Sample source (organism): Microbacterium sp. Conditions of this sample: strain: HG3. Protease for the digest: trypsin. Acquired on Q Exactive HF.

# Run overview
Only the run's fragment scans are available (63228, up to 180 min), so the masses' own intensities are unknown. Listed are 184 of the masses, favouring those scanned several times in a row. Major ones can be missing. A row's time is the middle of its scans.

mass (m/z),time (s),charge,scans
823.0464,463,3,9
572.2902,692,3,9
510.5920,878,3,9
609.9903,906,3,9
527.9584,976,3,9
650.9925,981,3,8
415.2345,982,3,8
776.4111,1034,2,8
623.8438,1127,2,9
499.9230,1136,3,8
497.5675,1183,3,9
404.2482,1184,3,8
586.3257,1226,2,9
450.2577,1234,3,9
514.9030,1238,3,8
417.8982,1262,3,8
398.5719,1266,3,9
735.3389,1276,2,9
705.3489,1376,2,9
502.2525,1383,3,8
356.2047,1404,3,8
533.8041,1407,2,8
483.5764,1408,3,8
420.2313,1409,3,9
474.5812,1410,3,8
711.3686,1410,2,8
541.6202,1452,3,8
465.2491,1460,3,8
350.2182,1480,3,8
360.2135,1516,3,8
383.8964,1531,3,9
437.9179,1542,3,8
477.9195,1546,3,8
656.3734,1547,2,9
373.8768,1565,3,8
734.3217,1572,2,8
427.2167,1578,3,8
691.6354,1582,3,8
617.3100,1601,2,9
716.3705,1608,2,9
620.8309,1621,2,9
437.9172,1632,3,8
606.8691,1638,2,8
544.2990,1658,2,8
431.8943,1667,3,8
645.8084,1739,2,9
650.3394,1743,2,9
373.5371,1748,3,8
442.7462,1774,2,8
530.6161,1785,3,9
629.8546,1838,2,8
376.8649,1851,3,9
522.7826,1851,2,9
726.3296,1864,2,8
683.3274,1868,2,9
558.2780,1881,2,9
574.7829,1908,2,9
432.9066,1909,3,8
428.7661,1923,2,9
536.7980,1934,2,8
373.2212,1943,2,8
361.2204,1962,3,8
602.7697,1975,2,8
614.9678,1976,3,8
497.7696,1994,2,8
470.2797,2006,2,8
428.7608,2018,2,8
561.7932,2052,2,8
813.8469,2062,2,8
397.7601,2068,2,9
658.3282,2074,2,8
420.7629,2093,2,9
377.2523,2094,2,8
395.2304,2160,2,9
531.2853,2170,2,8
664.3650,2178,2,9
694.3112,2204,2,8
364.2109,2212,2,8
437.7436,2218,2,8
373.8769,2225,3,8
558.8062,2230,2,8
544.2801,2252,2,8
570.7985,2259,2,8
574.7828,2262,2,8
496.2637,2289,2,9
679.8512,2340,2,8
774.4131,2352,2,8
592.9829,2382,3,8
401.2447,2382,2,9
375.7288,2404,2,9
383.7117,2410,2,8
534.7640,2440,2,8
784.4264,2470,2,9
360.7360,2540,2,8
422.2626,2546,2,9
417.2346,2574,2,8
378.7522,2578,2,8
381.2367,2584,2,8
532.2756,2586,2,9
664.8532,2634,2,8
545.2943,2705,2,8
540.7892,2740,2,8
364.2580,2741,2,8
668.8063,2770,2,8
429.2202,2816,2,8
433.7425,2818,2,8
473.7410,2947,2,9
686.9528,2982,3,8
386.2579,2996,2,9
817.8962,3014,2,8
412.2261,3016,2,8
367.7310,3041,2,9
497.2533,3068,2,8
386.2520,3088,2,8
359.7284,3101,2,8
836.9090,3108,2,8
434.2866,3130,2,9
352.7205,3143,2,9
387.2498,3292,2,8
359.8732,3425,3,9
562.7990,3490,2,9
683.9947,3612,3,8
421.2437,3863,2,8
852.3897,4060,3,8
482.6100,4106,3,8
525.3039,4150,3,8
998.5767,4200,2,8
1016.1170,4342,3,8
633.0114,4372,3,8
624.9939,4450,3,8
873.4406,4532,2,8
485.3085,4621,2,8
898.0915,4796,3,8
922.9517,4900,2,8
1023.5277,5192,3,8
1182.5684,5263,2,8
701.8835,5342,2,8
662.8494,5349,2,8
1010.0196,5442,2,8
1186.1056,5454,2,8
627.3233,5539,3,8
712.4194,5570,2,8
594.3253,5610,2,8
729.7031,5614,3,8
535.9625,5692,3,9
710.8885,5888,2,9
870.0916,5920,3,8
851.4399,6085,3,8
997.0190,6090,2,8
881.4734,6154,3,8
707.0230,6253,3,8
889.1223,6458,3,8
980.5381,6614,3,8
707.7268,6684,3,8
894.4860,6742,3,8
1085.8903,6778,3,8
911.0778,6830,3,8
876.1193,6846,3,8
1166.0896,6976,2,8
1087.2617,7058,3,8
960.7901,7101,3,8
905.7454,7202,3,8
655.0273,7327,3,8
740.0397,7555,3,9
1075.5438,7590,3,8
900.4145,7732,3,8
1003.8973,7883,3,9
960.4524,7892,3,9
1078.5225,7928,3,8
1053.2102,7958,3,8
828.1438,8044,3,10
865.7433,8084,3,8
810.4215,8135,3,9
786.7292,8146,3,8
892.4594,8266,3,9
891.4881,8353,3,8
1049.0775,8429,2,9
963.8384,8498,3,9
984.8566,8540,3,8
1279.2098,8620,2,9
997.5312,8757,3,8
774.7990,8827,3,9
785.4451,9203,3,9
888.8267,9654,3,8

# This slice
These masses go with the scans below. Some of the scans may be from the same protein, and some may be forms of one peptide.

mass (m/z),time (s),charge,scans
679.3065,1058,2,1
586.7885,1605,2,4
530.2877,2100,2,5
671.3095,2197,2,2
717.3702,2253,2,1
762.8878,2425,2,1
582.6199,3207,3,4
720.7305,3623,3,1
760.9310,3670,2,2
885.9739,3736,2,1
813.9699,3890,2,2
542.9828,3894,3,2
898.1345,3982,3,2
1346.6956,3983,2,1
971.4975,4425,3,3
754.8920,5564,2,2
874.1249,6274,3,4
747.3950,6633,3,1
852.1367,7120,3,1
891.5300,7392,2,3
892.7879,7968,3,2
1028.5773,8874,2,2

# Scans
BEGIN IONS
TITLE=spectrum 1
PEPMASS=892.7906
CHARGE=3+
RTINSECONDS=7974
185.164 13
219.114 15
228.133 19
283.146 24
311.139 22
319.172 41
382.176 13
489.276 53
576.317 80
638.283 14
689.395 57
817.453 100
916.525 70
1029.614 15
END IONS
Peak identities: y8 (817.453); y6 (576.317); y9 (916.525); y7 (689.395); y5 (489.276); y3 (319.172); a2 (283.146); b2 (311.139); internal LN (228.133); y10 (1029.614); internal FA (219.114); b3 (382.176)
Ranking:
1. YFAANAFGNTTLNDFLVQLSAVSGR [high]

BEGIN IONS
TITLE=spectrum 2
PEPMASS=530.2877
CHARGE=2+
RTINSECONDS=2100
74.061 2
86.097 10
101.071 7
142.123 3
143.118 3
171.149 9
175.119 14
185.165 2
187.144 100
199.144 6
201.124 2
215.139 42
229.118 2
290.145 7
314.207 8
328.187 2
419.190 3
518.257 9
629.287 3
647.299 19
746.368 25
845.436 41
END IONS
Peak identities: a2 (187.144); b2 (215.139); y7 (845.436); y6 (746.368); y5 (647.299); y1 (175.119); L/I immonium (86.097); internal VV-28 (171.149); y4 (518.257); b3 (314.207); y2 (290.145); internal VV (199.144); y3 (419.190); y5-18 (629.287); internal VVE (328.187); internal VE (229.118); internal VE-28 (201.124); a1 (74.061)
Ranking:
1. TIVVEVEDR [very high]
Protein: Small ribosomal subunit protein uS17 (rpsQ, A0AAD3ZZC7, Microbacterium maritypicum)

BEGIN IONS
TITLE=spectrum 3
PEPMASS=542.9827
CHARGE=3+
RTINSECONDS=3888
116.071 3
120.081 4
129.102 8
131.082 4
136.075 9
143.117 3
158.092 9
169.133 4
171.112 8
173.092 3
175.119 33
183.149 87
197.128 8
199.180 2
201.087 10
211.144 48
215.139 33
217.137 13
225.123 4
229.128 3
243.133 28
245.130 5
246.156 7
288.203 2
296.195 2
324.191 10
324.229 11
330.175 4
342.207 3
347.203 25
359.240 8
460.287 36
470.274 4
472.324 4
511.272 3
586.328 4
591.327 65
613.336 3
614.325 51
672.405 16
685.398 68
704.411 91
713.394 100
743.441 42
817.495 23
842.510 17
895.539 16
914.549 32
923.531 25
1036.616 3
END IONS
Peak identities: b7 (713.394); y6 (704.411); internal PI-28 (183.149); a7 (685.398); y5 (591.327); b6 (614.325); internal PI (211.144); y4 (460.287); y1 (175.119); internal LT (215.139); y8 (914.549); b9 (923.531); y3 (347.203); y7 (817.495); a9 (895.539); internal IM-28 (217.137); internal PII (324.229); internal AE (201.087); y1-17 (158.092); internal VP (197.128); y2 (246.156); internal IM (245.130); b4 (470.274); y3-17 (330.175); internal VP-28 (169.133); a6 (586.328); internal TA (173.092); b10 (1036.616); y2-17 (229.128)
Ranking:
1. IRAESGVPIIMLTAR [moderate]
2. IRAESGVPILMLTAR [very low]
Protein: DNA-binding response regulator MtrA (mtrA, A0A4Y4B8L0, Microbacterium maritypicum)
Another precursor seems to contribute: ELVAEAIALR [z=2] - b2 (243.133); y2 (288.203); y3 (359.240); y4 (472.324); y6 (672.405); y7 (743.441); y8 (842.510)

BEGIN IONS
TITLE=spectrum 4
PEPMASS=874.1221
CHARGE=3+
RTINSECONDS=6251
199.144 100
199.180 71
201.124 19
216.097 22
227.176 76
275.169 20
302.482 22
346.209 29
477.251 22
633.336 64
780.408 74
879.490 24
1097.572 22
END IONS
Peak identities: b2 (199.144); y8 (780.408); y7 (633.336); b3 (346.209); y9 (879.490); y5 (477.251); y11 (1097.572); internal SAG (216.097); y3 (275.169); y2-17 (201.124)
Ranking:
1. VVFTTSAGVHGGPLAEFAVFGVMAGAK [high]
Protein: D-2-hydroxyacid dehydrogenase (NMQ05_06105, A0ACD4B9U5, Microbacterium maritypicum)

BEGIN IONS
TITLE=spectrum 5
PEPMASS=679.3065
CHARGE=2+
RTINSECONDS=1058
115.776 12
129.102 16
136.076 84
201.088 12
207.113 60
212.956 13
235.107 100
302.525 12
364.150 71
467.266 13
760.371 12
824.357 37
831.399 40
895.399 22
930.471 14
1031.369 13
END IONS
Peak identities: b2 (235.107); Y immonium (136.076); b3 (364.150); a2 (207.113); y9-64 (831.399); y8 (824.357); y9 (895.399); internal AE (201.088)
Ranking:
1. YAEVASAM(+15.99)DAASR [high]

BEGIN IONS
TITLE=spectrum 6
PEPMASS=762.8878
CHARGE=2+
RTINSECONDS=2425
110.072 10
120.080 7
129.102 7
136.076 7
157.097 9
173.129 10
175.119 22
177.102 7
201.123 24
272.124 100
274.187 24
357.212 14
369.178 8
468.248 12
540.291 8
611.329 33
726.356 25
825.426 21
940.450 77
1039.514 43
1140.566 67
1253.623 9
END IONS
Peak identities: b3 (272.124); y8 (940.450); y10 (1140.566); y9 (1039.514); y5 (611.329); y6 (726.356); y2 (274.187); internal TV (201.123); y1 (175.119); y7 (825.426); b5-18 (468.248); H immonium (110.072); internal TV-28 (173.129); b2 (157.097); y4 (540.291); a2 (129.102)
Ranking:
1. VGDLTVDVDAHEVR [very high]
Protein: DNA-binding response regulator MtrA (mtrA, A0A4Y4B8L0, Microbacterium maritypicum)

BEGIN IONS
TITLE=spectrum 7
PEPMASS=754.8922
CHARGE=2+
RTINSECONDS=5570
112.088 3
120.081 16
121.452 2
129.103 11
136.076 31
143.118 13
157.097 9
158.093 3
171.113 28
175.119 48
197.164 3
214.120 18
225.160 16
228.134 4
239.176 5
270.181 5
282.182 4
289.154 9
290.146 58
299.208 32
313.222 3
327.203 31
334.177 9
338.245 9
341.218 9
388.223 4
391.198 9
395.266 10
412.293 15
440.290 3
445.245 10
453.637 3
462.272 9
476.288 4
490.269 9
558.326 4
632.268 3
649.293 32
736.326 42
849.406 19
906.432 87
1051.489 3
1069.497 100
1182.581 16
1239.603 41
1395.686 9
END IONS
Peak identities: y9 (1069.497); y8 (906.432); y2 (290.146); y1 (175.119); y6 (736.326); y11 (1239.603); a4 (299.208); y5 (649.293); Y immonium (136.076); b4 (327.203); b2 (171.113); y7 (849.406); internal GVG (214.120); y10 (1182.581); F immonium (120.081); a5 (412.293); a2 (143.118); internal GV-28 (129.103); internal LSPF (445.245); internal GLYG (391.198); internal GLY (334.177); internal GV (157.097); y13 (1395.686); b3 (270.181); y1-17 (158.093); y5-17 (632.268); R-17 immonium (112.088); b5 (440.290); y9-18 (1051.489)
Ranking:
1. IGVGLYGLSPFDDR [very high]

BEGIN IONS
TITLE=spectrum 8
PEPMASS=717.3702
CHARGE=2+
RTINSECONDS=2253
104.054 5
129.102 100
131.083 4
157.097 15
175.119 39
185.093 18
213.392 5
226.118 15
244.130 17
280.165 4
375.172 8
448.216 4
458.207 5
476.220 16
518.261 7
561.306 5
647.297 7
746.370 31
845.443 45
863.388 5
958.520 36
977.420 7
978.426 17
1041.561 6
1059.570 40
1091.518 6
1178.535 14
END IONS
Relative to scan 2, this peptide measures about 374.16 Da heavier. Recurring here: scan 2's y1, y4, y5, y6 and y7.
Peak identities: y7 (845.443); y9 (1059.570); y1 (175.119); y8 (958.520); y6 (746.370); internal DK (244.130); b4 (476.220); b3 (375.172); y5 (647.297); y4 (518.261); y9-18 (1041.561); b4-18 (458.207); M immonium (104.054)
Ranking:
1. MDKTIVVEVEDR [very high]
Protein: Small ribosomal subunit protein uS17 (rpsQ, A0AAD3ZZC7, Microbacterium maritypicum)

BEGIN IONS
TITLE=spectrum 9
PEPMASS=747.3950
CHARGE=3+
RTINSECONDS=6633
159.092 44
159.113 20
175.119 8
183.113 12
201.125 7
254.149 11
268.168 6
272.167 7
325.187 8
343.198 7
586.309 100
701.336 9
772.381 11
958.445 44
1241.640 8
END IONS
Peak identities: y4 (586.309); W immonium (159.092); y7 (958.445); b2-18 (183.113); b3-18 (254.149); y6 (772.381); y5 (701.336); y1 (175.119); b4-18 (325.187); y10 (1241.640); b2 (201.125); b4 (343.198)
Ranking:
1. VTAAAFAPNGVALVWADPWQR [high]

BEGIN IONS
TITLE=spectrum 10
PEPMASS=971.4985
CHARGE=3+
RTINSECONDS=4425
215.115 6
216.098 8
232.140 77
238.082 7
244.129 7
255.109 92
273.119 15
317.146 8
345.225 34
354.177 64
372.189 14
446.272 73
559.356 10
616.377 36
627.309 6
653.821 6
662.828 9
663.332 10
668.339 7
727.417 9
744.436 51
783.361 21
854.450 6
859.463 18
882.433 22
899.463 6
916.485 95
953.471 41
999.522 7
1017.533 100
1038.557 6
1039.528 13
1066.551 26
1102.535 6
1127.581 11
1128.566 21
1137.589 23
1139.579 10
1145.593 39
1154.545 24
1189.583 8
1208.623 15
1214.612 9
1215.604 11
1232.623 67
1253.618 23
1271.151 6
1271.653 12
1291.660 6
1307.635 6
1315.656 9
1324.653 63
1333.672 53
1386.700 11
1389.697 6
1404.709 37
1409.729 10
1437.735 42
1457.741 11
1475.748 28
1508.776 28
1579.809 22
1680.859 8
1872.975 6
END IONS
Peak identities: y10 (1017.533); y9 (916.485); b3-18 (255.109); y2 (232.140); y4 (446.272); y12 (1232.623); b4-18 (354.177); b13 (1324.653); y13 (1333.672); y7 (744.436); b14 (1437.735); y11 (1145.593); y14 (1404.709); y6 (616.377); y3 (345.225); y15 (1475.748); b15 (1508.776); b11 (1154.545); b12 (1253.618); b16 (1579.809); y11-17 (1128.566); y8 (859.463); b3 (273.119); b4 (372.189); y25(2+) isotope (1271.653); y14-18 (1386.700); y12-17 (1215.604); y11-18 (1127.581); y15-18 (1457.741); b13(2+) isotope (663.332); y5 (559.356); y12-18 (1214.612); y7-17 (727.417); b13(2+) (662.828); y13-18 (1315.656); internal TSQ (317.146); b17 (1680.859); internal SQ (216.098); internal AAT (244.129); internal PADRID (668.339); y10-18 (999.522); b13-18(2+) (653.821); b13-17 (1307.635); y9-17 (899.463); y2-17 (215.115); y25(2+) (1271.151); b12(2+) (627.309)
Ranking:
1. NASVPADRIDDVAIAATSQTGDQGLTLGR [very high]

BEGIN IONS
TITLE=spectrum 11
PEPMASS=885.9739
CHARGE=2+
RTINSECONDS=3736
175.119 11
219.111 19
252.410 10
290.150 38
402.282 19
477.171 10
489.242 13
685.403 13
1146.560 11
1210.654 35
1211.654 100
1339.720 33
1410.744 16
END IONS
Peak identities: y10 isotope (1211.654); b3 (290.150); y10 (1210.654); b2 (219.111); y3 (402.282); y6 (685.403); b6 (489.242)
Ranking:
1. FAAAAGAPWLEAPDVRK with an M+1 precursor [high]

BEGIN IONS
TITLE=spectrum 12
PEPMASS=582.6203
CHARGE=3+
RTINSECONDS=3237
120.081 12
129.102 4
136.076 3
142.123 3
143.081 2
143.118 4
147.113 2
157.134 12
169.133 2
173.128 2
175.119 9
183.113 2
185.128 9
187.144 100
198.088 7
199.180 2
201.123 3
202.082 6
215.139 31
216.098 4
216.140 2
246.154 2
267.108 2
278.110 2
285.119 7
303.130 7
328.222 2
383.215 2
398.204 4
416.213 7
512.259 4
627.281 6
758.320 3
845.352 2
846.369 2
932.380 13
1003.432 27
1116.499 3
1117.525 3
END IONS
Peak identities: a2 (187.144); b2 (215.139); y9 (1003.432); y8 (932.380); internal IA-28 (157.134); internal IA (185.128); y1 (175.119); internal NT-18 (198.088); internal LSNT (416.213); internal SNT-18 (285.119); internal SNT (303.130); internal SN (202.082); y5 (627.281); y4 (512.259); internal NT (216.098); internal LS (201.123); y6 (758.320); y10 (1116.499); internal EH (267.108); y7 (845.352); b3 (328.222); y3 (383.215); internal LS-18 (183.113); b2 isotope (216.140); y2 (246.154); internal LS-28 (173.128)
Ranking:
1. TLLSNTIASSMDEHAR [very high]
Protein: tRNA N6-adenosine threonylcarbamoyltransferase (tsaD, A0A4Y4B9K2, Microbacterium maritypicum)

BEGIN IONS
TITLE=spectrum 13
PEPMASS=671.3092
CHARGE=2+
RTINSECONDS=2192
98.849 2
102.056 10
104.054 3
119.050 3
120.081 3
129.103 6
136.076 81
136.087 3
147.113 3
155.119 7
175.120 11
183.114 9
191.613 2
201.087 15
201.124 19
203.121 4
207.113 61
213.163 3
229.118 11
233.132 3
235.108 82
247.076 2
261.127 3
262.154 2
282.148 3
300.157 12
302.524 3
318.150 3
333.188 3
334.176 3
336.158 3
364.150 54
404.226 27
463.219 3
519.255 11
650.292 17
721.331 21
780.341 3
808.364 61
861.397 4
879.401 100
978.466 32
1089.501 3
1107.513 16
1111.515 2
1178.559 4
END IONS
Compared with scan 5, this peptide measures about 15.99 Da lighter. Shared peaks include scan 5's b2 and b3. Moved by the same mass: that scan's y8 to 808.364, y9 to 879.401.
Peak identities: y9 (879.401); b2 (235.108); Y immonium (136.076); a2 (207.113); y8 (808.364); b3 (364.150); y10 (978.466); y4 (404.226); y7 (721.331); internal EV-28 (201.124); y6 (650.292); y11 (1107.513); internal AE (201.087); internal AEV (300.157); y1 (175.120); y5 (519.255); internal EV (229.118); E immonium (102.056); y12 (1178.559); y9-18 (861.397); internal AEV-18 (282.148); y3 (333.188); b4 (463.219); a3 (336.158); M immonium (104.054); y11-18 (1089.501); y2 (262.154); internal MD (247.076)
Ranking:
1. YAEVASAMDAASR [very high]

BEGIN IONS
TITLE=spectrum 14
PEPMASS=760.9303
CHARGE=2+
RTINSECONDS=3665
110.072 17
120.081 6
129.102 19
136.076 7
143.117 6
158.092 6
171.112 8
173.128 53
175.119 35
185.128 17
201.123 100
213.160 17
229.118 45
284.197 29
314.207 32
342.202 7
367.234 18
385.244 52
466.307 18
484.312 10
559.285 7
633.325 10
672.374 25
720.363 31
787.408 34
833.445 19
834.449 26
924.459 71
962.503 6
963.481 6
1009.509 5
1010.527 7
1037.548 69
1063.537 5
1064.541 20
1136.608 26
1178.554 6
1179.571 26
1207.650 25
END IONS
Peak identities: b2 (201.123); y8 (924.459); y9 (1037.548); a2 (173.128); b4 (385.244); internal DL (229.118); y1 (175.119); y7 (787.408); b3 (314.207); internal VIA (284.197); y10 (1136.608); y6 (672.374); y11 (1207.650); b5-18 (466.307); b4-18 (367.234); internal VI (213.160); H immonium (110.072); internal IA (185.128); b5 (484.312); internal AV (171.112); internal AV-28 (143.117); y1-17 (158.092)
Ranking:
1. TVIAVLHDLNQAAR [very high]
Protein: ABC transporter (MLI01_24840, A0A4Y4B9W0, Microbacterium maritypicum)

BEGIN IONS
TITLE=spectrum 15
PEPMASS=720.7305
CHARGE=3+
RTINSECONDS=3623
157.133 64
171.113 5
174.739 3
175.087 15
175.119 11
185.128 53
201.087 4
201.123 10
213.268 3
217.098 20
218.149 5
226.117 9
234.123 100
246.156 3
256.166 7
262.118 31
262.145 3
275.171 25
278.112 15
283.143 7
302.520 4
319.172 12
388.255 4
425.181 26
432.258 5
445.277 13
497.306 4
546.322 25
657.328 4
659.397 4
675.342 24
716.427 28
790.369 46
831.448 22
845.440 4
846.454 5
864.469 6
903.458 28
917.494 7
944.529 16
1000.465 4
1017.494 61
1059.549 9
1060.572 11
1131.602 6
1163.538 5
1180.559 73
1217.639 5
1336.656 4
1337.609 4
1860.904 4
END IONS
Peak identities: a2 (157.133); b2 (185.128); y8 (716.427); y6 (546.322); y3 (275.171); y9 (831.448); y10 (944.529); y5 (445.277); y2-17 (201.123); y11 (1059.549); b9 (917.494); b3 (256.166); y2 (218.149); b8 (846.454); y4 (388.255); y7 (659.397)
Ranking:
1. ALAEHRPAALADLDGITGIGAK [very high]
Another precursor seems to contribute: NFYNLDENLGSR [z=2] - y1 (175.119); b2 (262.118); y3 (319.172); b3 (425.181); y6 (675.342); y7 (790.369); y9 (1017.494); y10 (1180.559)

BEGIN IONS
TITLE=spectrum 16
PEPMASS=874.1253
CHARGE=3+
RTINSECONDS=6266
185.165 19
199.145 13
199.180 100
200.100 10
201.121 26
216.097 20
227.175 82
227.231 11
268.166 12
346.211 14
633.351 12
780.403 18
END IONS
The same precursor as scan 4 and at about the same time. Shared peaks include scan 4's b2, b3, y7 and y8.
Peak identities: y2-17 (201.121); internal SAG (216.097); y8 (780.403); b3 (346.211); b2 (199.145); y7 (633.351); internal GPL (268.166)
Ranking:
1. VVFTTSAGVHGGPLAEFAVFGVMAGAK [low]
Protein: D-2-hydroxyacid dehydrogenase (NMQ05_06105, A0ACD4B9U5, Microbacterium maritypicum), if the peptide is right

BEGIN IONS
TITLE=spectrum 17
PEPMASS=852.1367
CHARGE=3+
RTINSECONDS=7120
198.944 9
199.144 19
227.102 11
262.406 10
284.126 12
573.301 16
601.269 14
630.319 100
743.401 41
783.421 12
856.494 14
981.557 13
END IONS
Peak identities: y7 (630.319); y8 (743.401); b2 (199.144); y6 (573.301); y9 (856.494); b10 (981.557); internal PEG (284.126); internal PE (227.102)
Ranking:
1. VVVDGVDLALPEGSFTVILGPNASGK [low]
2. VVVNGVDLALPEGSFTVILGPNASGK with an M+1 precursor [very low]
Protein: ABC transporter (MLI01_24840, A0A4Y4B9W0, Microbacterium maritypicum), if the peptide is right

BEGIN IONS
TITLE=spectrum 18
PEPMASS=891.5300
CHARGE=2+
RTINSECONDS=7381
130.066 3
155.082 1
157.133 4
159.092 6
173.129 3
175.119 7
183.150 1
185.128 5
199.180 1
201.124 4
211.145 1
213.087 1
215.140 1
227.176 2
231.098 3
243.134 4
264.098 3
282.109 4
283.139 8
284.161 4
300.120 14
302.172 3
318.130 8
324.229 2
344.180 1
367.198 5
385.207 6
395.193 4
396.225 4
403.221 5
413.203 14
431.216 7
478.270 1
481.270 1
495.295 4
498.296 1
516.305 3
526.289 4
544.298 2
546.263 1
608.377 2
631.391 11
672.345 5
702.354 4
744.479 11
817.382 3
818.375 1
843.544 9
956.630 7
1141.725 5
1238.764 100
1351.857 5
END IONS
Peak identities: y11 (1238.764); b3-18 (300.120); b4-18 (413.203); y5 (631.391); y6 (744.479); y7 (843.544); internal PGQ (283.139); b3 (318.130); y1 (175.119); b4 (431.216); y8 (956.630); y12 (1351.857); a4 (403.221); internal SL (201.124); internal LPGQ (396.225); internal TSL-18 (284.161); b5-18 (526.289); internal PGQLV (495.295); b2 (231.098); internal SL-28 (173.129); internal TSL (302.172); a5 (516.305); internal LL (227.176); internal PGQLVL (608.377); b5 (544.298); internal LLP (324.229); internal LP (211.145); internal LP-28 (183.150); b2-18 (213.087); internal LL-28 (199.180); internal PG (155.082)
Ranking:
1. ETSLLPGQLVLPLFVR [very high]

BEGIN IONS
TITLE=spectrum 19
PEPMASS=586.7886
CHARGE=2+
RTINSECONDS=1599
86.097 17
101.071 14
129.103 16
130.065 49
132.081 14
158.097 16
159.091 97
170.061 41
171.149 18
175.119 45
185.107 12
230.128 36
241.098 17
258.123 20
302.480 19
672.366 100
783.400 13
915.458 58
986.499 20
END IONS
Peak identities: y6 (672.366); W immonium (159.091); y8 (915.458); y1 (175.119); a2 (230.128); b2 (258.123); y9 (986.499); Q immonium (101.071); y7-17 (783.400)
Ranking:
1. WADQPETAVR [high]

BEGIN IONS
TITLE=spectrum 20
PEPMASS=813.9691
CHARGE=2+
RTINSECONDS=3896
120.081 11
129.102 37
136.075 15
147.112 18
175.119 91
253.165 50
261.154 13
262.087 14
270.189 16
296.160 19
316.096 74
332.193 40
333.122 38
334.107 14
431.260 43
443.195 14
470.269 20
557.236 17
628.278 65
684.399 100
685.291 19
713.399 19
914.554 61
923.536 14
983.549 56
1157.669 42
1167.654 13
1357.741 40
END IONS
Peak identities: y1 (175.119); y8 (914.554); b2-17 (253.165); y11 (1157.669); y13 (1357.741); b4 (470.269); b7 (713.399); b2 (270.189); b9 (923.536); b11 (1167.654)
Ranking:
1. IRAESGVPIIMLTAR [moderate]
2. IRAESGVPILMLTAR [very low]
Protein: DNA-binding response regulator MtrA (mtrA, A0A4Y4B8L0, Microbacterium maritypicum)
Another precursor seems to contribute: QIAM(+15.99)NAGLEPGVVANK [z=2] - y1 (147.112); y2 (261.154); y3 (332.193); y4 (431.260); y7 (684.399); y10 (983.549)

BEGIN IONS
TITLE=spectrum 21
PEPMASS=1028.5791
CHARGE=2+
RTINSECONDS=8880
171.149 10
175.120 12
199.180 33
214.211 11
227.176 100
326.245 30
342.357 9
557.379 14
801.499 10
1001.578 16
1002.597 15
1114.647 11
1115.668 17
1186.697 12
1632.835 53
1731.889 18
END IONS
Peak identities: b2 (227.176); a2 (199.180); b3 (326.245); y9 (1001.578); y5 (557.379); y1 (175.120); y10 (1114.647); y7 (801.499)
Ranking:
1. ILVVDDDTALAEMIGIVLR [high]
Protein: DNA-binding response regulator MtrA (mtrA, A0A4Y4B8L0, Microbacterium maritypicum)

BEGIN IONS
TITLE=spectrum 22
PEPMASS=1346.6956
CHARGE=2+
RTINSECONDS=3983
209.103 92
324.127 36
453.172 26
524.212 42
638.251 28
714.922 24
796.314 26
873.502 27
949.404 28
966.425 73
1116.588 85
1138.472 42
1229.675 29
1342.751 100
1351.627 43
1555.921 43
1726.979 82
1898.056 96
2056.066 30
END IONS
Peak identities: y12 (1342.751); b2 (209.103); y10 (1116.588); y16 (1726.979); b10 (966.425); b5 (524.212); b12 (1138.472); b3 (324.127); y11 (1229.675); b10-17 (949.404); b6 (638.251); y8 (873.502); b8 (796.314); b4 (453.172)
Ranking:
1. AHDEANSAGIGDLVLINETRPLSATK [high]
Protein: Small ribosomal subunit protein uS17 (rpsQ, A0AAD3ZZC7, Microbacterium maritypicum)

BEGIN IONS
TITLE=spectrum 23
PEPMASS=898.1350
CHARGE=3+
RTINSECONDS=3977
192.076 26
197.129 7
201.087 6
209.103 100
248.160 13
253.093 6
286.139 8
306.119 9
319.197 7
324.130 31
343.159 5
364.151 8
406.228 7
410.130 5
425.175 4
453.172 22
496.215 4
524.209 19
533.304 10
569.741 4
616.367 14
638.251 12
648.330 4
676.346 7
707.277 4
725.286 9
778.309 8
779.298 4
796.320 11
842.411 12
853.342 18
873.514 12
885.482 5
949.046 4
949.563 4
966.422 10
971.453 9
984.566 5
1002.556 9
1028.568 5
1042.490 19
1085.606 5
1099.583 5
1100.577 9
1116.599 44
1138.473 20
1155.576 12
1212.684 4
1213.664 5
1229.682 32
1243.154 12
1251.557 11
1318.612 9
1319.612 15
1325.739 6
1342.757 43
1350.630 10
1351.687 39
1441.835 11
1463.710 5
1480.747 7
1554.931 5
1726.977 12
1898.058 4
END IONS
The same neutral mass as scan 22, in a different charge state and at about the same time. The peaks in common include scan 22's b8, b10, b12, y8, y10, y11, y12 and y16.
Peak identities: b2 (209.103); y10 (1116.599); y12 (1342.757); y11 (1229.682); b3 (324.130); b4 (453.172); b12 (1138.473); b5 (524.209); b9 (853.342); y6 (616.367); y2 (248.160); y16 (1726.977); b6 (638.251); y8 (873.514); y13 (1441.835); b13 (1251.557); b8 (796.320); b10 (966.422); b14 (1350.630); y9 (1002.556); b7 (725.286); b3-18 (306.119); b8-18 (778.309); internal IGD (286.139); y4 (406.228); y3 (319.197); internal HD (253.093); y12-17 (1325.739); internal EA (201.087); internal GIGD (343.159); y14 (1554.931); b15 (1463.710); y19(2+) (984.566); a4 (425.175); y18(2+) (949.046); b8-17 (779.298); b7-18 (707.277); a5 (496.215); b12(2+) (569.741)
Ranking:
1. AHDEANSAGIGDLVLINETRPLSATK [very high]
Protein: Small ribosomal subunit protein uS17 (rpsQ, A0AAD3ZZC7, Microbacterium maritypicum)
Another precursor seems to contribute: KWLETAGVNTLEPVIAEGHDGTISR [z=3] - y5 (533.304); y6 (648.330); y8 (842.411); b8 (885.482); y9 (971.453); y10 (1042.490); b10 (1100.577); y11 (1155.576); y13 (1351.687)

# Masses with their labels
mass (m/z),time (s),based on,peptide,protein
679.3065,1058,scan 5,YAEVASAM(+15.99)DAASR,-
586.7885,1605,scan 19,WADQPETAVR,-
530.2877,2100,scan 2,TIVVEVEDR,rpsQ
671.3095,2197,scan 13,YAEVASAMDAASR,-
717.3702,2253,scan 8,MDKTIVVEVEDR,rpsQ
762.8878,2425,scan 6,VGDLTVDVDAHEVR,mtrA
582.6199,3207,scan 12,TLLSNTIASSMDEHAR,tsaD
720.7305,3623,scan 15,ALAEHRPAALADLDGITGIGAK,-
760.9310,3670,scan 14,TVIAVLHDLNQAAR,ABC transporter (A0A4Y4B9W0)
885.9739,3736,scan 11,FAAAAGAPWLEAPDVRK with an M+1 precursor,-
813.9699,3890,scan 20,IRAESGVPIIMLTAR (I or L uncertain),mtrA
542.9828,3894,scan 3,IRAESGVPIIMLTAR (I or L uncertain),mtrA
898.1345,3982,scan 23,AHDEANSAGIGDLVLINETRPLSATK,rpsQ
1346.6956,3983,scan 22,AHDEANSAGIGDLVLINETRPLSATK,rpsQ
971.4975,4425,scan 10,NASVPADRIDDVAIAATSQTGDQGLTLGR,-
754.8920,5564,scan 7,IGVGLYGLSPFDDR,-
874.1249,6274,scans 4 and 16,VVFTTSAGVHGGPLAEFAVFGVMAGAK,D-2-hydroxyacid dehydrogenase (A0ACD4B9U5)
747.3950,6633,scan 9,VTAAAFAPNGVALVWADPWQR,-
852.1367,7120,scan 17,VVVDGVDLALPEGSFTVILGPNASGK (uncertain),"ABC transporter (A0A4Y4B9W0), if the peptide is right"
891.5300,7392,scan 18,ETSLLPGQLVLPLFVR,-
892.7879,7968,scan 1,YFAANAFGNTTLNDFLVQLSAVSGR,-
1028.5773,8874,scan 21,ILVVDDDTALAEMIGIVLR,mtrA

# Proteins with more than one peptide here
- Scans 2, 8, 22 and 23: 3 peptides of Small ribosomal subunit protein uS17 (rpsQ, A0AAD3ZZC7, Microbacterium maritypicum). These scans cover residues 44-55 and 73-98 of its 110 residues.
- Scans 3, 6, 20 and 21: 3 peptides of DNA-binding response regulator MtrA (mtrA, A0A4Y4B8L0, Microbacterium maritypicum). These scans cover residues 5-23, 68-82 and 130-143 of its 226 residues.